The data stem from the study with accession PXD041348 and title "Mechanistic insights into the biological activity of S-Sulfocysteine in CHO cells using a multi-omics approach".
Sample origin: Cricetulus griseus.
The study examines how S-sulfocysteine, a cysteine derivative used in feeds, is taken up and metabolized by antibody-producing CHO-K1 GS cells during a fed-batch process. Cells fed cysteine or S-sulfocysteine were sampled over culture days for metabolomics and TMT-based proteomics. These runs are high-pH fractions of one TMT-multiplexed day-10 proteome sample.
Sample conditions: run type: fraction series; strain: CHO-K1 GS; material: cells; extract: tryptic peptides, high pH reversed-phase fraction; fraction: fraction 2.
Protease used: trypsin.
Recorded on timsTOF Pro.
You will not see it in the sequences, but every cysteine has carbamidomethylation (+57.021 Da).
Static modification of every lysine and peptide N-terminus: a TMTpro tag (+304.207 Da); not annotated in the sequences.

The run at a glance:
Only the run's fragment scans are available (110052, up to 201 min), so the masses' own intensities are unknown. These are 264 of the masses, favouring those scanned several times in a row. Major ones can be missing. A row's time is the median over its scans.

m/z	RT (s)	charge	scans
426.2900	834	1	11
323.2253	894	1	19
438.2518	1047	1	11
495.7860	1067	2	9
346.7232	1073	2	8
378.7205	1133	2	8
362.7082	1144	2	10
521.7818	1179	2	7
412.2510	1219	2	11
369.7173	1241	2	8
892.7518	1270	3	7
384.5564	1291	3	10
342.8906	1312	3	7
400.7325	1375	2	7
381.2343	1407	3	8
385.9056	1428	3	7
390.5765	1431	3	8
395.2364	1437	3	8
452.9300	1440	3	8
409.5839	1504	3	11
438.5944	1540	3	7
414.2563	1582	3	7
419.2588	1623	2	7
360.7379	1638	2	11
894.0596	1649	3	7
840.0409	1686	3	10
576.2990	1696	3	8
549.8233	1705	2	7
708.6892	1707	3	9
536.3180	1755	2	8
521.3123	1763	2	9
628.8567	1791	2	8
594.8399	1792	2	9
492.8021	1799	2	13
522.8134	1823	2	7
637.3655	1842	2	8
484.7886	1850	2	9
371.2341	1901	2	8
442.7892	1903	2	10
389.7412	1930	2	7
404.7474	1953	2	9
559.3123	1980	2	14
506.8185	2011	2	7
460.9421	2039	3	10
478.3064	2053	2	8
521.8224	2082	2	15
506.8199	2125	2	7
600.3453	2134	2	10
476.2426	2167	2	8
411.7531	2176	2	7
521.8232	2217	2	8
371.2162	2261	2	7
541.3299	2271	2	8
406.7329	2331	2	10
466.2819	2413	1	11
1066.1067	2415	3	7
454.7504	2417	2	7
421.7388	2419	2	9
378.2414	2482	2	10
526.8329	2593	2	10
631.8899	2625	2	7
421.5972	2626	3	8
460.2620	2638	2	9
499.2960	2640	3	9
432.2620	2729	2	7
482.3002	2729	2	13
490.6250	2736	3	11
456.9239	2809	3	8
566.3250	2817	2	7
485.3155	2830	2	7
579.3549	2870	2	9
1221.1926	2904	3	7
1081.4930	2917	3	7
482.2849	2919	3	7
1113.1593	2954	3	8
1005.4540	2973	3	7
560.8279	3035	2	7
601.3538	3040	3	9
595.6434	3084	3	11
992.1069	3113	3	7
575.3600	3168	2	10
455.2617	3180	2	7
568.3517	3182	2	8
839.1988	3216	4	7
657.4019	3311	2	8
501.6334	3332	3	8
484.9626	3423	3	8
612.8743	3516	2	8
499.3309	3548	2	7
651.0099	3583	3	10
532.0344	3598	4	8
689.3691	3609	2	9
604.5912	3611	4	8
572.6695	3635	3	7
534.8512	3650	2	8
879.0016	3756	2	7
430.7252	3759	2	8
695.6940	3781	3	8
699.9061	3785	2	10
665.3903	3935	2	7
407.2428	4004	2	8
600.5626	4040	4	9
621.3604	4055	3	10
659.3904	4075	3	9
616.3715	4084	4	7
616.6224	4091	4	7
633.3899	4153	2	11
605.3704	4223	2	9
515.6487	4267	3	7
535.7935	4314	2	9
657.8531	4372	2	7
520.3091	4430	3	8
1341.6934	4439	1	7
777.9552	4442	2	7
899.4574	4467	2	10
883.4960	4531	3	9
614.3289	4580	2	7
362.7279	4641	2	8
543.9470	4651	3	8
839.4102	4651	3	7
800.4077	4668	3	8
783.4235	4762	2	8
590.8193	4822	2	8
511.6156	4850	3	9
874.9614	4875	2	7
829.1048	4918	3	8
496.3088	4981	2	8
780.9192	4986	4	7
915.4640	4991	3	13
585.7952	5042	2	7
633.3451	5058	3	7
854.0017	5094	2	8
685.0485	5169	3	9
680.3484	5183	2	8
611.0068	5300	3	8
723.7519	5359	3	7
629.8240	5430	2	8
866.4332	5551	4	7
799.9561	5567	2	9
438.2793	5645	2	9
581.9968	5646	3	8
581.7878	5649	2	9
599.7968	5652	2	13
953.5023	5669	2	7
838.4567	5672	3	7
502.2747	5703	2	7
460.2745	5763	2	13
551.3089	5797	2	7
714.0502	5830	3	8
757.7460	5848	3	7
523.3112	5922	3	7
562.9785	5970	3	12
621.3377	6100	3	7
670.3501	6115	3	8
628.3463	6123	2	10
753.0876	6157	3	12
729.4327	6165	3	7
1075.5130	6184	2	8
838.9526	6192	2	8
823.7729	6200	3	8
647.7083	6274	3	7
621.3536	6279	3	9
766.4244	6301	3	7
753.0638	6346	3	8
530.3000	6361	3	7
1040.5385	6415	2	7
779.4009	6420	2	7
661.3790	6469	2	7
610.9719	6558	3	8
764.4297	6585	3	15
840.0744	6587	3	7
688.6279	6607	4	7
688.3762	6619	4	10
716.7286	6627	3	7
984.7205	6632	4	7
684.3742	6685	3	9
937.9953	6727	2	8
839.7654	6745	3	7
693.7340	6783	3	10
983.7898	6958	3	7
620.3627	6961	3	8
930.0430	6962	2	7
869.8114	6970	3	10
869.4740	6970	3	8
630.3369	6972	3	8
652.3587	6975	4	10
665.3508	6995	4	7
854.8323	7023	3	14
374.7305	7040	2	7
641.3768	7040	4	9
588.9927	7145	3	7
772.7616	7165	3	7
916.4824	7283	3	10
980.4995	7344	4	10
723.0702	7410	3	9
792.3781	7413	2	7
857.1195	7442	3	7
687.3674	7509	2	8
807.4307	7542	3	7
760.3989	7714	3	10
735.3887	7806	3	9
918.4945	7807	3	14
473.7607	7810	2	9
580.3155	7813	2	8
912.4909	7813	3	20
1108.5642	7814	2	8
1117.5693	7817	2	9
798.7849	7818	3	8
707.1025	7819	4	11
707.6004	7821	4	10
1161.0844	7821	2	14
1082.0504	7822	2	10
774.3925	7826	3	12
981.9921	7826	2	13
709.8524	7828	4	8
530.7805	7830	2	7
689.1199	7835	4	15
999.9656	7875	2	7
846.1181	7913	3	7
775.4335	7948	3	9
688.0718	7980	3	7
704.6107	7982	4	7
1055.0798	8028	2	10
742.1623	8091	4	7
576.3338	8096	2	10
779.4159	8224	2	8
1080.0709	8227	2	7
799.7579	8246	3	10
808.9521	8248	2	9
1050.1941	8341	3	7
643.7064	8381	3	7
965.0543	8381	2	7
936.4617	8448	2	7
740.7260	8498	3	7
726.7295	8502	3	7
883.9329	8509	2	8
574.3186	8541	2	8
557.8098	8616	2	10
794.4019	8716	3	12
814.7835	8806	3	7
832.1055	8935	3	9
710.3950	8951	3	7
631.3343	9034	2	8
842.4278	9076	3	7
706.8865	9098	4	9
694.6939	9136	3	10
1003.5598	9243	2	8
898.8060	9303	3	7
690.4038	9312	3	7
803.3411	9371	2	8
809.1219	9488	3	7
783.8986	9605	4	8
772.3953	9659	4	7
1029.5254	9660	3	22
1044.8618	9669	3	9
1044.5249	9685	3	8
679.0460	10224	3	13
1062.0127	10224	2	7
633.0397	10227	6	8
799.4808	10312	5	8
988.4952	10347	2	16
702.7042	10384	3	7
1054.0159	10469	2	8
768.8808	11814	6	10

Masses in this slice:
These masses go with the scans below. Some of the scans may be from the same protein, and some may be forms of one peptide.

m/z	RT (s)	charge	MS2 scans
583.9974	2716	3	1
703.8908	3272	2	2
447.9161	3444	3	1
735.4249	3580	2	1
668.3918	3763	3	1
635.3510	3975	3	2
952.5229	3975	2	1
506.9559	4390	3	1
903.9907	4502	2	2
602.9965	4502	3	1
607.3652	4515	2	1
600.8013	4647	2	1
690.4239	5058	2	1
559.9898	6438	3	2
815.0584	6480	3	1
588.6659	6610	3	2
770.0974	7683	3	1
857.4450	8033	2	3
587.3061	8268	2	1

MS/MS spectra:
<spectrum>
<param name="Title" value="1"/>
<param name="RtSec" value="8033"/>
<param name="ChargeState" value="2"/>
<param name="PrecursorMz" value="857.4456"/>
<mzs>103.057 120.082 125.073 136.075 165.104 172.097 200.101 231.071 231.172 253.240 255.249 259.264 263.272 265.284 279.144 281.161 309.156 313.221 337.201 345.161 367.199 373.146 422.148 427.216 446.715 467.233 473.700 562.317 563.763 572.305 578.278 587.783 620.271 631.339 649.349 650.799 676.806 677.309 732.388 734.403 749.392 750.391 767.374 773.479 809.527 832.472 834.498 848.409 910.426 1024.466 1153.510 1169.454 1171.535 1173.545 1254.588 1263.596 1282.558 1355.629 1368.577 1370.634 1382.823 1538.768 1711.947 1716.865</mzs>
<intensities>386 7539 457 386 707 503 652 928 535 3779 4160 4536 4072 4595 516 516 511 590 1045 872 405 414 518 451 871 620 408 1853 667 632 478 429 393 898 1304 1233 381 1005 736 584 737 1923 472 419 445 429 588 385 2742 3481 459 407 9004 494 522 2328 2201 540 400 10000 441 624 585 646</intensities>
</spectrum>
What each peak is: y2 +VI 231.172; b2 +EQ 562.317; b3 +S 649.349; b4 +T 750.391; b5 +C 910.426; b6 +N 1024.466; b7 +F 1171.535; b9 +QA 1370.634; y11-NH3 1263.596; b3-H2O 631.339; b4-H2O 732.388; b8-NH3 1282.558; internal-QA 200.101; internal-CNF 422.148; immonium F 120.082
What it could be:
* EQSTCNFQAIVI: firm
From: Structural maintenance of chromosomes protein (Smc1a, G3H7U2)

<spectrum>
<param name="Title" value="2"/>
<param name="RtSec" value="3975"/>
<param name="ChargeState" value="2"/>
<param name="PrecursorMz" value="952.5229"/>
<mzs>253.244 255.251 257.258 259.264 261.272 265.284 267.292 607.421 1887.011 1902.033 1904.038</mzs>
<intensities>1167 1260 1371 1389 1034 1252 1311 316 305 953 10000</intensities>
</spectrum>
What each peak is: y2 +KR 607.421; parent 1904.038
What it could be:
* SGELAQEYDKR: tentative
From: Structural maintenance of chromosomes protein (Smc1a, G3H7U2), if the peptide is right

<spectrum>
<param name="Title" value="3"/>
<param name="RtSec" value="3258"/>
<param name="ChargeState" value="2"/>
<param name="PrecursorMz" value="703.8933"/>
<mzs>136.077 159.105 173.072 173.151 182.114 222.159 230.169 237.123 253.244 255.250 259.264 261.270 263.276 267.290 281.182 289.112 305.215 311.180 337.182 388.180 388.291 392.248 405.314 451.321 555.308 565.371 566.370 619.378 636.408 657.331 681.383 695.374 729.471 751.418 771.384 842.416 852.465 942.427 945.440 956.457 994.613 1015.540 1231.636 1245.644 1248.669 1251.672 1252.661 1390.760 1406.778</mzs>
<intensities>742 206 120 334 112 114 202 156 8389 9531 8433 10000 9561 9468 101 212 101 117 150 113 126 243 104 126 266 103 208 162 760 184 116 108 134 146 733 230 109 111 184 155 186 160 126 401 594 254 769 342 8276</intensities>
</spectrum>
What each peak is: y1 +K 451.321; y2 +N 565.371; y3 +A 636.408; y4 +D 751.418; y5 +T 852.465; y6 +Y 1015.540; b1 +S 392.248; b2 +Y 555.308; b4 +TD 771.384; b5 +A 842.416; b6 +N 956.457; y3-NH3 619.378; parent-NH3²⁺ 695.374; parent 1406.778; immonium Y 136.077; whole tag 305.215
What it could be:
* SYTDANK: good
From: Cytochrome c (I79_001600, G3GV69)

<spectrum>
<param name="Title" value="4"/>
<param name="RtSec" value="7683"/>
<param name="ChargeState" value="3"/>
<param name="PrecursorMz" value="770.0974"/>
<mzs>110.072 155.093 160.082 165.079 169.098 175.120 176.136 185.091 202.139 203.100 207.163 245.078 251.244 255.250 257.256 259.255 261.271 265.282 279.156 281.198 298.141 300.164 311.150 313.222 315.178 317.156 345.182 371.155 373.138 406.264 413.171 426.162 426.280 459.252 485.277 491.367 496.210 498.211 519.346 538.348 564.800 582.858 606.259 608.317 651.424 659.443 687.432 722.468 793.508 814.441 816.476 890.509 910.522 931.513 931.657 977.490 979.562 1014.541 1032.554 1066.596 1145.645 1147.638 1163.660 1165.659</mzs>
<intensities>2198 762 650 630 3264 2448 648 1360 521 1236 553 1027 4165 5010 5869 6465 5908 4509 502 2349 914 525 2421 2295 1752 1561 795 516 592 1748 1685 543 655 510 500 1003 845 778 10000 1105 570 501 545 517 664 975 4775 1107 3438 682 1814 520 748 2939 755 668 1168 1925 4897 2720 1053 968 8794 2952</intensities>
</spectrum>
What each peak is: y1 +R 175.120; y4 +ILH 538.348; y5 +L 651.424; y6 +A 722.468; y7 +A 793.508; y9 +AD 979.562; y10 +S 1066.596; y11 +P 1163.660; b1 +T 406.264; b2 +I 519.346; b4 +PA 687.432; b5 +E 816.476; b6 +D 931.513; b7 +T 1032.554; b8 +L 1145.645; y8-H2O 890.509; b7-H2O 1014.541; a4 659.443; internal-PA 169.098; internal-PS 185.091; internal-ED 245.078; internal-PAE 298.141; internal-PSAD 371.155; immonium H 110.072
What it could be:
* TIPAEDTLPSADAALILHR: firm
From: Alpha-mannosidase (Man2a2, G3IG18)

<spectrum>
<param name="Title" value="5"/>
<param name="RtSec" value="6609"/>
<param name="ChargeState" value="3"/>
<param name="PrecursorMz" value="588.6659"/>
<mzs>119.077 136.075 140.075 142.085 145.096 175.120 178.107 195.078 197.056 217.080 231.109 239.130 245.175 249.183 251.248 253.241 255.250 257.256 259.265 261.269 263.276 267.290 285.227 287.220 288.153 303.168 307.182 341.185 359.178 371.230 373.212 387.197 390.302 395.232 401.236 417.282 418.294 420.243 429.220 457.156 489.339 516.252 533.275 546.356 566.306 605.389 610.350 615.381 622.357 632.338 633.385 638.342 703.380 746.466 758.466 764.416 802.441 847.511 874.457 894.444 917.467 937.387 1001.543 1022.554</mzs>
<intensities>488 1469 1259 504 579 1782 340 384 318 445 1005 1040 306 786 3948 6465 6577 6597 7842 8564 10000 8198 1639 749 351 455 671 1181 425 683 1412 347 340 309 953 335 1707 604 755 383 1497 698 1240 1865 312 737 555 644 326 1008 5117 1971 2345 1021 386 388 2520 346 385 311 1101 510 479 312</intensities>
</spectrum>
What each peak is: y1 +R 175.120; y4 +ETQ 533.275; y5 +V 632.338; y6 +A 703.380; y7 +V 802.441; y8 +D 917.467; y10²⁺ +LT 566.306; y12²⁺ +GS 638.342; b1 +L 418.294; b2 +A 489.339; b3 +G 546.356; b4 +S 633.385; b5 +L 746.466; b6 +T 847.511; y3-NH3 387.197; b4-H2O 615.381; a1 390.302
What it could be:
* LAGSLTDVAVETQR: firm
From: Small G protein signaling modulator 3 (A0A8C2MIX1)

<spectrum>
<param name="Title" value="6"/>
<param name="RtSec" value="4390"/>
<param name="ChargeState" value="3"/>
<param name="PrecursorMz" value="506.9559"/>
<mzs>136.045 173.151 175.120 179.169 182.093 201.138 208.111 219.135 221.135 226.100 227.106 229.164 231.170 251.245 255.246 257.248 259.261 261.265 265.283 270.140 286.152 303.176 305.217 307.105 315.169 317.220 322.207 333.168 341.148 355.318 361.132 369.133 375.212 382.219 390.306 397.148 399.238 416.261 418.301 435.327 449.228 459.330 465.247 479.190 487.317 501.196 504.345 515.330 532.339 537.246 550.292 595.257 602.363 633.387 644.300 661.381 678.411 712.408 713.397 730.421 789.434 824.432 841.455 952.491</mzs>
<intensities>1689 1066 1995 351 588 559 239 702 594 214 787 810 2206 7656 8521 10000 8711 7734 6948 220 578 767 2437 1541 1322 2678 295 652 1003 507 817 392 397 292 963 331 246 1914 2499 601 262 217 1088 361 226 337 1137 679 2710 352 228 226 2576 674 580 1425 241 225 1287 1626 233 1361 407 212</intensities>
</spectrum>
What each peak is: y1 +R 175.120; y2 +Q 303.176; y3 +L 416.261; y4 +V 515.330; y5 +S 602.363; y6 +Q 730.421; b1 +L 418.301; b2 +N 532.339; b3 +E 661.381; b4 +Q 789.434; y2-NH3 286.152; y3-NH3 399.238; y6-H2O 712.408; y6-NH3 713.397; y7-NH3 841.455; a1 390.306; a2 504.345; a3 633.387; whole tag 305.217
What it could be:
* LNEQQSVLQR: firm
From: Structural maintenance of chromosomes protein (Smc1a, G3H7U2)

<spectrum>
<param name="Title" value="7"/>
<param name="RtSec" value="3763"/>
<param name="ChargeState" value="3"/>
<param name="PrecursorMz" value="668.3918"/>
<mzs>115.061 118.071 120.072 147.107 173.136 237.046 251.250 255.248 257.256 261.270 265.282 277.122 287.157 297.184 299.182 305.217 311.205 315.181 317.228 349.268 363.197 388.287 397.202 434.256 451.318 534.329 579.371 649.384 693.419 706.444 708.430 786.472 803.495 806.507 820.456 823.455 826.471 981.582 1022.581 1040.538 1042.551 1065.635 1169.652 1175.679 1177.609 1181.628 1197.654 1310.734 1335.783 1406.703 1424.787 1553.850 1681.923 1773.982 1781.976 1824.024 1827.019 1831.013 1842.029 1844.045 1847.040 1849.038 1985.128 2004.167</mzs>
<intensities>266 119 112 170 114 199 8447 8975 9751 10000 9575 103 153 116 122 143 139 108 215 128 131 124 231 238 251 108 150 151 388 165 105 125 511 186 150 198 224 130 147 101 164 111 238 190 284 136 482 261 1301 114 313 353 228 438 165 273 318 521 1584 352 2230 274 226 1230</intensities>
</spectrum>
What each peak is: y1 +K 451.318; y2 +Q 579.371; y3 +N 693.419; y4 +L 806.507; y6 +SE 1022.581; b1 +E 434.256; b3 +KD 981.582; b5 +SE 1197.654; b6 +L 1310.734; b7 +N 1424.787
What it could be:
* EKDSELNQK: good
From: Structural maintenance of chromosomes protein (Smc1a, G3H7U2)

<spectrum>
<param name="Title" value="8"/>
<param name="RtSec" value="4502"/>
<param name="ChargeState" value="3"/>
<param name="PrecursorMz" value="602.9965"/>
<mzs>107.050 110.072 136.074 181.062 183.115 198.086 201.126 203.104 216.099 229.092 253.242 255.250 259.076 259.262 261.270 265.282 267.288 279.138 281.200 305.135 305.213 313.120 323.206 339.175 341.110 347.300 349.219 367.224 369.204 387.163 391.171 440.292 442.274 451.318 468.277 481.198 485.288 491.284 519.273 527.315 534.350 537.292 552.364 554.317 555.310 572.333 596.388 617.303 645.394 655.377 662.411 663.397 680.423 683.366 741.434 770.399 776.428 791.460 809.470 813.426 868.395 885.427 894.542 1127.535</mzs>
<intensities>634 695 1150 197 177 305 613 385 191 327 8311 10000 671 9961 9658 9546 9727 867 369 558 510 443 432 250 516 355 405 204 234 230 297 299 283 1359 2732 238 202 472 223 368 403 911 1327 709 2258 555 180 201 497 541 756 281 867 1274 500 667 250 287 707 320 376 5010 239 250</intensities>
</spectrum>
What each peak is: y1 +K 451.318; y2 +T 552.364; y3 +Q 680.423; y4 +E 809.470; b1 +Y 468.277; b2 +S 555.310; b3 +Q 683.366; b4 +S 770.399; b5 +D 885.427; b7 +LE 1127.535; y2-H2O 534.350; y3-H2O 662.411; y3-NH3 663.397; y4-H2O 791.460; b2-H2O 537.292; b5-NH3 868.395; a2 527.315; a3 655.377; immonium Y 136.074; whole tag 305.213
What it could be:
* YSQSDLEQTK: firm
From: Structural maintenance of chromosomes protein (Smc1a, G3H7U2)

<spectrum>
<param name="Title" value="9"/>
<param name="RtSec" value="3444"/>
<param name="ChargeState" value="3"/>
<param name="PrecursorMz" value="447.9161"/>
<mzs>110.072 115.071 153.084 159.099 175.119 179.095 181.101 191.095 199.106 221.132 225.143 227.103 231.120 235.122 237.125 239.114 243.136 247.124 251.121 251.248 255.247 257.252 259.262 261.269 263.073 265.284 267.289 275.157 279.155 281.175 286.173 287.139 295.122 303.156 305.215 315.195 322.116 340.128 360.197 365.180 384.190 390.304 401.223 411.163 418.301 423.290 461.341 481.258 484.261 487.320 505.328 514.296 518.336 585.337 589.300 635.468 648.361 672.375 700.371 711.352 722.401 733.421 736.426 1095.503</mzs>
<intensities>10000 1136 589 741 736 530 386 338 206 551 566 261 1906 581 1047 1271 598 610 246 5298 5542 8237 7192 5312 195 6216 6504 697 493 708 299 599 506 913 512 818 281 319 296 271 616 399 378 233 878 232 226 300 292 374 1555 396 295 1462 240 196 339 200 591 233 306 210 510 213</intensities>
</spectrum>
What each peak is: y1 +R 175.119; y4 +LPE 514.296; y5 +A 585.337; y6 +D 700.371; b1 +L 418.301; b2 +S 505.328; y2-NH3 287.139; y3-NH3 384.190; b2-H2O 487.320; a1 390.304; internal-SHD-H2O 322.116; internal-SHD 340.128; internal-SHDA 411.163; immonium H 110.072; whole tag 305.215
What it could be:
* LSHDALPER: good
From: Alpha-mannosidase (Man2a2, G3IG18)

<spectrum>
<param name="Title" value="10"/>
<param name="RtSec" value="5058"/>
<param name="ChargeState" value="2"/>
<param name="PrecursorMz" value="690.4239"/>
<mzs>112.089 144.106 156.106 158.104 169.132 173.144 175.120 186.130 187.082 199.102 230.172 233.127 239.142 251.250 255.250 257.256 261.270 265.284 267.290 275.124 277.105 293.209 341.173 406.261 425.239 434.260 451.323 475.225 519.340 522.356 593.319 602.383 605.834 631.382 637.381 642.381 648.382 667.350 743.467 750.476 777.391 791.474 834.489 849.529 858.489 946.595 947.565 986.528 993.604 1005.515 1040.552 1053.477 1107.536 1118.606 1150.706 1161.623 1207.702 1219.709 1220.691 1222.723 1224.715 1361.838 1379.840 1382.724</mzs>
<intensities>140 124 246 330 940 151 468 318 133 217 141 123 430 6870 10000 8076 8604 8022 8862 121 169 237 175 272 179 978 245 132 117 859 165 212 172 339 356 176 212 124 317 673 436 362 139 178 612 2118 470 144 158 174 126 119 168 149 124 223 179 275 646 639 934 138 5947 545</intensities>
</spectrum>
What each peak is: y1 +K 451.323; y2 +A 522.356; y3 +D 637.381; y4 +L 750.476; y5 +V 849.529; y6 +P 946.595; b1 +E 434.260; b4 +PVL 743.467; b5 +D 858.489; a1 406.261; a3 602.383; parent 1379.840
What it could be:
* EPVLDAK: good
From: COMM domain-containing protein 6 (Commd6, A0A8C2MZI9)

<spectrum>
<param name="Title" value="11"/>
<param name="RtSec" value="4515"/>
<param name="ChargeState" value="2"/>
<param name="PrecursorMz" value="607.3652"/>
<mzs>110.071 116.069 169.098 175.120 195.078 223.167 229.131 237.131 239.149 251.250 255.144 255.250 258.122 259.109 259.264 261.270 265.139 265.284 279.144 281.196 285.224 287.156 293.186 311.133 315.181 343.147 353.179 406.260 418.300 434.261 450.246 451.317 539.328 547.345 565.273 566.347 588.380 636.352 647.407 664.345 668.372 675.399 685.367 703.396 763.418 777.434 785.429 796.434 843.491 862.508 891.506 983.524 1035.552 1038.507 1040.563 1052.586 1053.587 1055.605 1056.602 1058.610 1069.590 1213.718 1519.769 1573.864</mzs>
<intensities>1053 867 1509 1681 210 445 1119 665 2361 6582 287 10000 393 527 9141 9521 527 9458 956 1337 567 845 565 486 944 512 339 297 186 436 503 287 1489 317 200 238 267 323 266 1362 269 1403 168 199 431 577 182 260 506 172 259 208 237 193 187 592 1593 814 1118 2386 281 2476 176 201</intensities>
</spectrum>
What each peak is: y1 +R 175.120; y5 539.328; y6 +E 668.372; y7 +Q 796.434; b1 +L 418.300; b3 +QE 675.399; b5 +PA 843.491; y2-NH3 255.144; a3 647.407; parent 1213.718
What it could be:
* LQEPAVPR: good
From: Acyl-CoA dehydrogenase family member 10 (Acad10, G3H290)

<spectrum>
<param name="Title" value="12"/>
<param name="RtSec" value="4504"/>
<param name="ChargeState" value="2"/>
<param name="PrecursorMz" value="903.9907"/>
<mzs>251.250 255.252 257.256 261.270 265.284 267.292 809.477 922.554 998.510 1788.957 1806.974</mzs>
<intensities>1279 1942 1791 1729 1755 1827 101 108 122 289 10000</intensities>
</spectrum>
What each peak is: y4 809.477; y5 +L 922.554; b6 998.510; parent 1806.974
What it could be:
* YSQSDLEQTK: tentative
From: Structural maintenance of chromosomes protein (Smc1a, G3H7U2), if the peptide is right

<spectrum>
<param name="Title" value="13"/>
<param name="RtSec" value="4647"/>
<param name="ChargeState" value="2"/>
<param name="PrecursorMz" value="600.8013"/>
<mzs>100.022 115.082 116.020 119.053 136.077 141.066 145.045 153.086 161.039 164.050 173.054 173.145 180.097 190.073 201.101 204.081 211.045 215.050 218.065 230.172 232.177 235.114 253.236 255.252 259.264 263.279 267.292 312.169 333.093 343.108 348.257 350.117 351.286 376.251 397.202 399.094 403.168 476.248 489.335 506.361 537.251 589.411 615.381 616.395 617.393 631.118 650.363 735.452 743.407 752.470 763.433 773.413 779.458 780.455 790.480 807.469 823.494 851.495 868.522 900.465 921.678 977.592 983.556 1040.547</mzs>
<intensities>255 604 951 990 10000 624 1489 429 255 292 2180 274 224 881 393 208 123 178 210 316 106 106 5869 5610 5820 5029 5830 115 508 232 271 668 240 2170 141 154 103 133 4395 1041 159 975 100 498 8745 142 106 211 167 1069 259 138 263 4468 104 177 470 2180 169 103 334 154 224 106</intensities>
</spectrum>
What each peak is: b1 +A 376.251; b2 +L 489.335; b3 +Q 617.393; b4 +Y 780.455; b5 +A 851.495; y2-NH3 173.054; b4-NH3 763.433; a1 348.257; a5 823.494; internal-LQYA 476.248; immonium Y 136.077
What it could be:
* ALQYACGN: good
From: Structural maintenance of chromosomes protein (Smc1a, G3H7U2)

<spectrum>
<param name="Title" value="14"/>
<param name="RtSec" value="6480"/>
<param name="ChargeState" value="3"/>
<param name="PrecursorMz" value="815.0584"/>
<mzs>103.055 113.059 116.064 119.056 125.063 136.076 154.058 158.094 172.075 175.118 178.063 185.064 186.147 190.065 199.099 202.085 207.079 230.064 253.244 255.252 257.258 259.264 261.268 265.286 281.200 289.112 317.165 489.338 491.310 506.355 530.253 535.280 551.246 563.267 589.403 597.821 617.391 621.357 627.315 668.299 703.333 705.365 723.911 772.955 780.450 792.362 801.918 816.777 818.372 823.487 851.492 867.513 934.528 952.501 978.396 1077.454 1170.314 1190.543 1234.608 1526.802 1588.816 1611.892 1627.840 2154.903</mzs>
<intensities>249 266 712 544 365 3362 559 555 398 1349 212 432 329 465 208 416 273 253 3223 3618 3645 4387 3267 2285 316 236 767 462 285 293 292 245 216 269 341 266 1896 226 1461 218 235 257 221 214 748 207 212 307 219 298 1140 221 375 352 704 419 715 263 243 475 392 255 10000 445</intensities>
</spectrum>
Against scan 13, the neutral mass is about 1242.57 Da heavier. Recurring here: scan 13's b2, b3, b4 and b5.
What each peak is: y1 +R 175.118; y6 703.333; y7 +D 818.372; y8 +C 978.396; y9 +V 1077.454; y10 +L 1190.543; b2 +AL 489.338; b3 +Q 617.391; b4 +Y 780.450; b5 +A 851.492; y1-NH3 158.094; a3 589.403; immonium Y 136.076
What it could be:
* ALQYACGNALVCDNVEDAR: firm
From: Structural maintenance of chromosomes protein (Smc1a, G3H7U2)

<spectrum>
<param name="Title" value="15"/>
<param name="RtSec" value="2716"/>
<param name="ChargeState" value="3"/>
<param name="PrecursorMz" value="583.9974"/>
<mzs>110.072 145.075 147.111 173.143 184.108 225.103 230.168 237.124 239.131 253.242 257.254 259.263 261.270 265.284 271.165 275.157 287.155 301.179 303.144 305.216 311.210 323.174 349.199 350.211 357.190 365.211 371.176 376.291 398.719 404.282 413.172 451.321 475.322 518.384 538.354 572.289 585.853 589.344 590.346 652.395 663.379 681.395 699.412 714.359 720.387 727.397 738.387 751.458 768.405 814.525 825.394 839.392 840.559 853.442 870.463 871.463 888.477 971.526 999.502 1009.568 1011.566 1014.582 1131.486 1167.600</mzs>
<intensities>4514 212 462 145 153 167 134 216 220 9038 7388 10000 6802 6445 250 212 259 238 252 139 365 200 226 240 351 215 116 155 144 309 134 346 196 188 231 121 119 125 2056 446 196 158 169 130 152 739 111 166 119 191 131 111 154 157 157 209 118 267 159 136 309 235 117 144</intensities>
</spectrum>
What each peak is: y1 +K 451.321; y2 +S 538.354; y3 +N 652.395; y4 +V 751.458; b1 +V 404.282; b2 +A 475.322; b3 +D 590.346; b4 +H 727.397; b6 +SG 871.463; b7 +Q 999.502; b5-H2O²⁺ 398.719; b6-H2O 853.442; a1 376.291; a4 699.412; a7 971.526; immonium H 110.072; whole tag 305.216
What it could be:
* VADHSGQVNSK: firm
From: COMM domain-containing protein 6 (Commd6, A0A8C2MZI9)

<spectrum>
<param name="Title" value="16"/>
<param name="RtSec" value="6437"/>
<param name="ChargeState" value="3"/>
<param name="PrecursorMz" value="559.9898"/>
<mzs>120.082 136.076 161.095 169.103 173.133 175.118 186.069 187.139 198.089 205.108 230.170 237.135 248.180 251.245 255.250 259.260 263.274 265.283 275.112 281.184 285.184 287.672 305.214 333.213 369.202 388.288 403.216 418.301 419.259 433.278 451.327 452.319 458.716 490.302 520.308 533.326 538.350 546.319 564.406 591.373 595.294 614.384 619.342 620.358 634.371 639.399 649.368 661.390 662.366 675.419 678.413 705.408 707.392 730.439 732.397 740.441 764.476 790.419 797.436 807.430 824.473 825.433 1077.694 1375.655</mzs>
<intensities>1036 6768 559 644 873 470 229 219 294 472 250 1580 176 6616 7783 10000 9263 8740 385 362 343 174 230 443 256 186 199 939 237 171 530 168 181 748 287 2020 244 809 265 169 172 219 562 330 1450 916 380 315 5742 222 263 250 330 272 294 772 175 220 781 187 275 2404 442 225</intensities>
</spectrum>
What each peak is: y1 +K 451.327; y2 +S 538.350; y3 +T 639.399; y4 +T 740.441; b1 +L 418.301; b2 +D 533.326; b3 +E 662.366; b4 +Y 825.433; b4-H2O 807.430; a3 634.371; a4 797.436; internal-ITTS 403.216; immonium Y 136.076; whole tag 305.214
What it could be:
* LDEYITTSK: firm
From: Structural maintenance of chromosomes protein (Smc1a, G3H7U2)

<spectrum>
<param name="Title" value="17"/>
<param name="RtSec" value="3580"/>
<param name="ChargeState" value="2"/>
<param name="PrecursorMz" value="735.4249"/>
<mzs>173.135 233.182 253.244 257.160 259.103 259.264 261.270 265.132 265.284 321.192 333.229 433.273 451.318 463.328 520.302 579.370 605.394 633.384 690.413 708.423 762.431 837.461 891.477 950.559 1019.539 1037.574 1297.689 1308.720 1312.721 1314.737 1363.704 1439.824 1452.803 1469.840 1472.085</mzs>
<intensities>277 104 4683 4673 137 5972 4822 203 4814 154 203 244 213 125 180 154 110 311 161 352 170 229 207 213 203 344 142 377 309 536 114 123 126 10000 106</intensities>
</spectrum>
What each peak is: y1 +K 451.318; y2 +Q 579.370; y3 +E 708.423; y4 +E 837.461; y5 +L 950.559; y6 +S 1037.574; b1 +Q 433.273; b2 +S 520.302; b3 +L 633.384; b4 +E 762.431; b5 +E 891.477; b6 +Q 1019.539; y3-H2O 690.413; a3 605.394; parent 1469.840
What it could be:
* QSLEEQK: good
From: Structural maintenance of chromosomes protein (Smc1a, G3H7U2)

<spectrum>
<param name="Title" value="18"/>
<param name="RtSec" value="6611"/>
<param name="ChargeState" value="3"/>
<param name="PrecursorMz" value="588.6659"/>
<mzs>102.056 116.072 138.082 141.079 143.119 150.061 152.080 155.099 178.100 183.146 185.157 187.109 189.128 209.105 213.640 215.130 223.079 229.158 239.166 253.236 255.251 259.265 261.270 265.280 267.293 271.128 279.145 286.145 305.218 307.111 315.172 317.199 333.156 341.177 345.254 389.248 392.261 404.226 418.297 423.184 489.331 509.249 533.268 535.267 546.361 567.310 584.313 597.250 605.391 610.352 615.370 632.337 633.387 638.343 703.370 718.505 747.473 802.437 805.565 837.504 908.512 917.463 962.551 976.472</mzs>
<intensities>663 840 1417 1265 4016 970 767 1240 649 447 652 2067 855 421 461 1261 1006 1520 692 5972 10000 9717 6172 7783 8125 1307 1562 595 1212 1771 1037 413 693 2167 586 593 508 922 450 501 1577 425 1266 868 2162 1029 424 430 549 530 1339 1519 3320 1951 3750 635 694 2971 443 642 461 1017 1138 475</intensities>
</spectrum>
The same precursor as scan 5 and at about the same time. The peaks in common include scan 5's b3, b4, y4, y5, y6, y7, y8 and y12²⁺.
What each peak is: y3 +TQR 404.226; y4 +E 533.268; y5 +V 632.337; y6 +A 703.370; y7 +V 802.437; y8 +D 917.463; y12²⁺ 638.343; b1 +L 418.297; b2 +A 489.331; b3 +G 546.361; b4 +S 633.387; b7 +LTD 962.551; b4-H2O 615.370; a4 605.391; immonium E 102.056
What it could be:
* LAGSLTDVAVETQR: firm
From: Small G protein signaling modulator 3 (A0A8C2MIX1)

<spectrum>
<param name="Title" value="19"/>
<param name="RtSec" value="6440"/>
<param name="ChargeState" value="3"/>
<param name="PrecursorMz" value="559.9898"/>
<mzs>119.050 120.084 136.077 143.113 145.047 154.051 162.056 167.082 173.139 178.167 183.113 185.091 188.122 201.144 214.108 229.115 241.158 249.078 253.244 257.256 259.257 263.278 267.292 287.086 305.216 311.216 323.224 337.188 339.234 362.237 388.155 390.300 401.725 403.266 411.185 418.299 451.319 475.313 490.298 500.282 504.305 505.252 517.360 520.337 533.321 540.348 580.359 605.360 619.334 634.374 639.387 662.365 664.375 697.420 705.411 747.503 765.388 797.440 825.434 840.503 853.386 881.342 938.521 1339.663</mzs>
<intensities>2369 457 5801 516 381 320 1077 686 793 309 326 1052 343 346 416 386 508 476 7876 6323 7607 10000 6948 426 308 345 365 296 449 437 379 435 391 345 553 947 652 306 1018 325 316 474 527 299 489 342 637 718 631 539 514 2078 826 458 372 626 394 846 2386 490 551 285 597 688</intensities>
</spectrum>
The same precursor as scan 16 and at about the same time. The peaks in common include scan 16's b1, b2, b3, b4, y1 and y3.
What each peak is: y1 +K 451.319; y3 +TS 639.387; b1 +L 418.299; b2 +D 533.321; b3 +E 662.365; b4 +Y 825.434; b5 +I 938.521; y2-H2O 520.337; y6-NH3²⁺ 500.282; a1 390.300; a3 634.374; a4 797.440; immonium Y 136.077; whole tag 305.216
What it could be:
* LDEYITTSK: firm
From: Structural maintenance of chromosomes protein (Smc1a, G3H7U2)

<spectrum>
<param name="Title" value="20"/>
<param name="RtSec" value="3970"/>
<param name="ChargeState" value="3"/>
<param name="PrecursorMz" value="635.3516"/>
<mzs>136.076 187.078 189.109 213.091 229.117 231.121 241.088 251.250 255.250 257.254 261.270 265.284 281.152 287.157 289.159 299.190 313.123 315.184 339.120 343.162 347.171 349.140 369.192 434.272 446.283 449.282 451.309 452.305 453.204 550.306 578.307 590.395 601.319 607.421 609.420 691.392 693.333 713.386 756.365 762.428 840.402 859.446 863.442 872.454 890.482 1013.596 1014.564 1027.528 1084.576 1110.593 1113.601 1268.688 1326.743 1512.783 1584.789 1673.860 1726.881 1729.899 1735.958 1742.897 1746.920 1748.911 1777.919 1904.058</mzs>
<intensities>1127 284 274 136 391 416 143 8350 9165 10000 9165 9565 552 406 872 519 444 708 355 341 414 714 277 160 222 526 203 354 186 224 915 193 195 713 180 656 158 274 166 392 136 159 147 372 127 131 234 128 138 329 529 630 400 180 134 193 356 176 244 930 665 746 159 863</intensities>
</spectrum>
What each peak is: y2 +KR 607.421; y5 +EYD 1014.564; y8 +LAQ 1326.743; y10 +GE 1512.783; b3 +SGE 578.307; b4 +L 691.392; b5 +A 762.428; b6 +Q 890.482; b10 1729.899; y2-NH3 590.395; a3 550.306; immonium Y 136.076
What it could be:
* SGELAQEYDKR: good
From: Structural maintenance of chromosomes protein (Smc1a, G3H7U2)

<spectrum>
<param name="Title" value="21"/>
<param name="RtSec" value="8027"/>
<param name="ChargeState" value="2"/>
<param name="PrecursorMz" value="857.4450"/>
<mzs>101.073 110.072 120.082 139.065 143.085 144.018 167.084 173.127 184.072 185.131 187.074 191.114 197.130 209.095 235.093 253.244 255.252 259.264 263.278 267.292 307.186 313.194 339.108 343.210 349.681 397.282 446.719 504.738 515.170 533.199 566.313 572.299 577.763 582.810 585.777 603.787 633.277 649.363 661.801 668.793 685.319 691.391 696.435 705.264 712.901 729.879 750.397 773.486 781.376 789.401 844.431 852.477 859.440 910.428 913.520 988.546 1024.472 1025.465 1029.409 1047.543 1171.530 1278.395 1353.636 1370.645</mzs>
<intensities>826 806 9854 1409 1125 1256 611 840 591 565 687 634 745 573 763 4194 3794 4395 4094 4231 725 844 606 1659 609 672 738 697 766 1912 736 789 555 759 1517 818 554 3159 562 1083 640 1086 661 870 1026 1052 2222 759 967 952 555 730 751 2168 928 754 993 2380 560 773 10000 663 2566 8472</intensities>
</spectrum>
What each peak is: b4 750.397; b5 +C 910.428; b6 +N 1024.472; b7 +F 1171.530; b9 +QA 1370.645; y4-H2O 397.282; immonium F 120.082
What it could be:
* EQSTCNFQAIVI: speculative
From: Structural maintenance of chromosomes protein (Smc1a, G3H7U2), if the peptide is right

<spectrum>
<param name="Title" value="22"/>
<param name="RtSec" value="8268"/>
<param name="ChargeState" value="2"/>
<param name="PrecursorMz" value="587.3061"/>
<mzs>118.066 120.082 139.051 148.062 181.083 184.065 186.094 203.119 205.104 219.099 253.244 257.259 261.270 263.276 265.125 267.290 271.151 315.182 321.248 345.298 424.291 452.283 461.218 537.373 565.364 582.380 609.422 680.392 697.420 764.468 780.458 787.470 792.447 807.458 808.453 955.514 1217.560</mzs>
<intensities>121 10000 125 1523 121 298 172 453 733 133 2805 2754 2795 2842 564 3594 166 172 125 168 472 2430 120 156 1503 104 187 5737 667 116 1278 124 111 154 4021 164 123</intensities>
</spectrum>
What each peak is: y1 +E 148.062; y2 +A 219.099; b1 +F 452.283; b2 +L 565.364; b3 +D 680.392; b4 +Q 808.453; b5 +F 955.514; a1 424.291; a2 537.373; a4 780.458; immonium F 120.082
What it could be:
* FLDQFAE: firm
From: 2-(3-amino-3-carboxypropyl)histidine synthase subunit 1 (I79_014912, G3HVC7)

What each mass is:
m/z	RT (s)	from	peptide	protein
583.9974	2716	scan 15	VADHSGQVNSK	Commd6
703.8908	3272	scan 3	SYTDANK	Cytochrome c (G3GV69)
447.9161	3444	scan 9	LSHDALPER	Man2a2
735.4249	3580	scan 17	QSLEEQK	Smc1a
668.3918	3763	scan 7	EKDSELNQK	Smc1a
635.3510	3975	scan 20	SGELAQEYDKR	Smc1a
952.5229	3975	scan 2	SGELAQEYDKR (uncertain)	Smc1a, if the peptide is right
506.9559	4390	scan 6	LNEQQSVLQR	Smc1a
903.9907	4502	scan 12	YSQSDLEQTK (uncertain)	Smc1a, if the peptide is right
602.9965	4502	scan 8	YSQSDLEQTK	Smc1a
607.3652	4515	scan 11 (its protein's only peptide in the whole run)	LQEPAVPR	Acad10 (rests on one peptide)
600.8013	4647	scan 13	ALQYACGN	Smc1a
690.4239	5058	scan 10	EPVLDAK	Commd6
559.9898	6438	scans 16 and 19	LDEYITTSK	Smc1a
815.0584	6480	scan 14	ALQYACGNALVCDNVEDAR	Smc1a
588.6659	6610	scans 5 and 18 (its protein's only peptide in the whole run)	LAGSLTDVAVETQR	Small G protein signaling modulator 3 (A0A8C2MIX1) (rests on one peptide)
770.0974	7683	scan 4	TIPAEDTLPSADAALILHR	Man2a2
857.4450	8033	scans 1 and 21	EQSTCNFQAIVI	Smc1a
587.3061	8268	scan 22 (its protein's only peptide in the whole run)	FLDQFAE	2-(3-amino-3-carboxypropyl)histidine synthase subunit 1 (G3HVC7) (rests on one peptide)

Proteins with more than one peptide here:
- Scans 1, 6, 7, 8, 13, 14, 16, 17, 19 and 20: 9 peptides of Structural maintenance of chromosomes protein (Smc1a, G3H7U2). These scans cover residues 161-171, 286-294, 438-453, 608-626, 714-723, 1010-1019 and 1176-1187 of its 1233 residues. Scans 2, 12 and 21 may belong here too.
- Scans 4 and 9: 2 peptides of Alpha-mannosidase (Man2a2, G3IG18). These scans cover residues 630-638 and 1059-1077 of its 1149 residues.
- Scans 10 and 15: 2 peptides of COMM domain-containing protein 6 (Commd6, A0A8C2MZI9). These scans cover residues 8-14 and 51-61 of its 87 residues.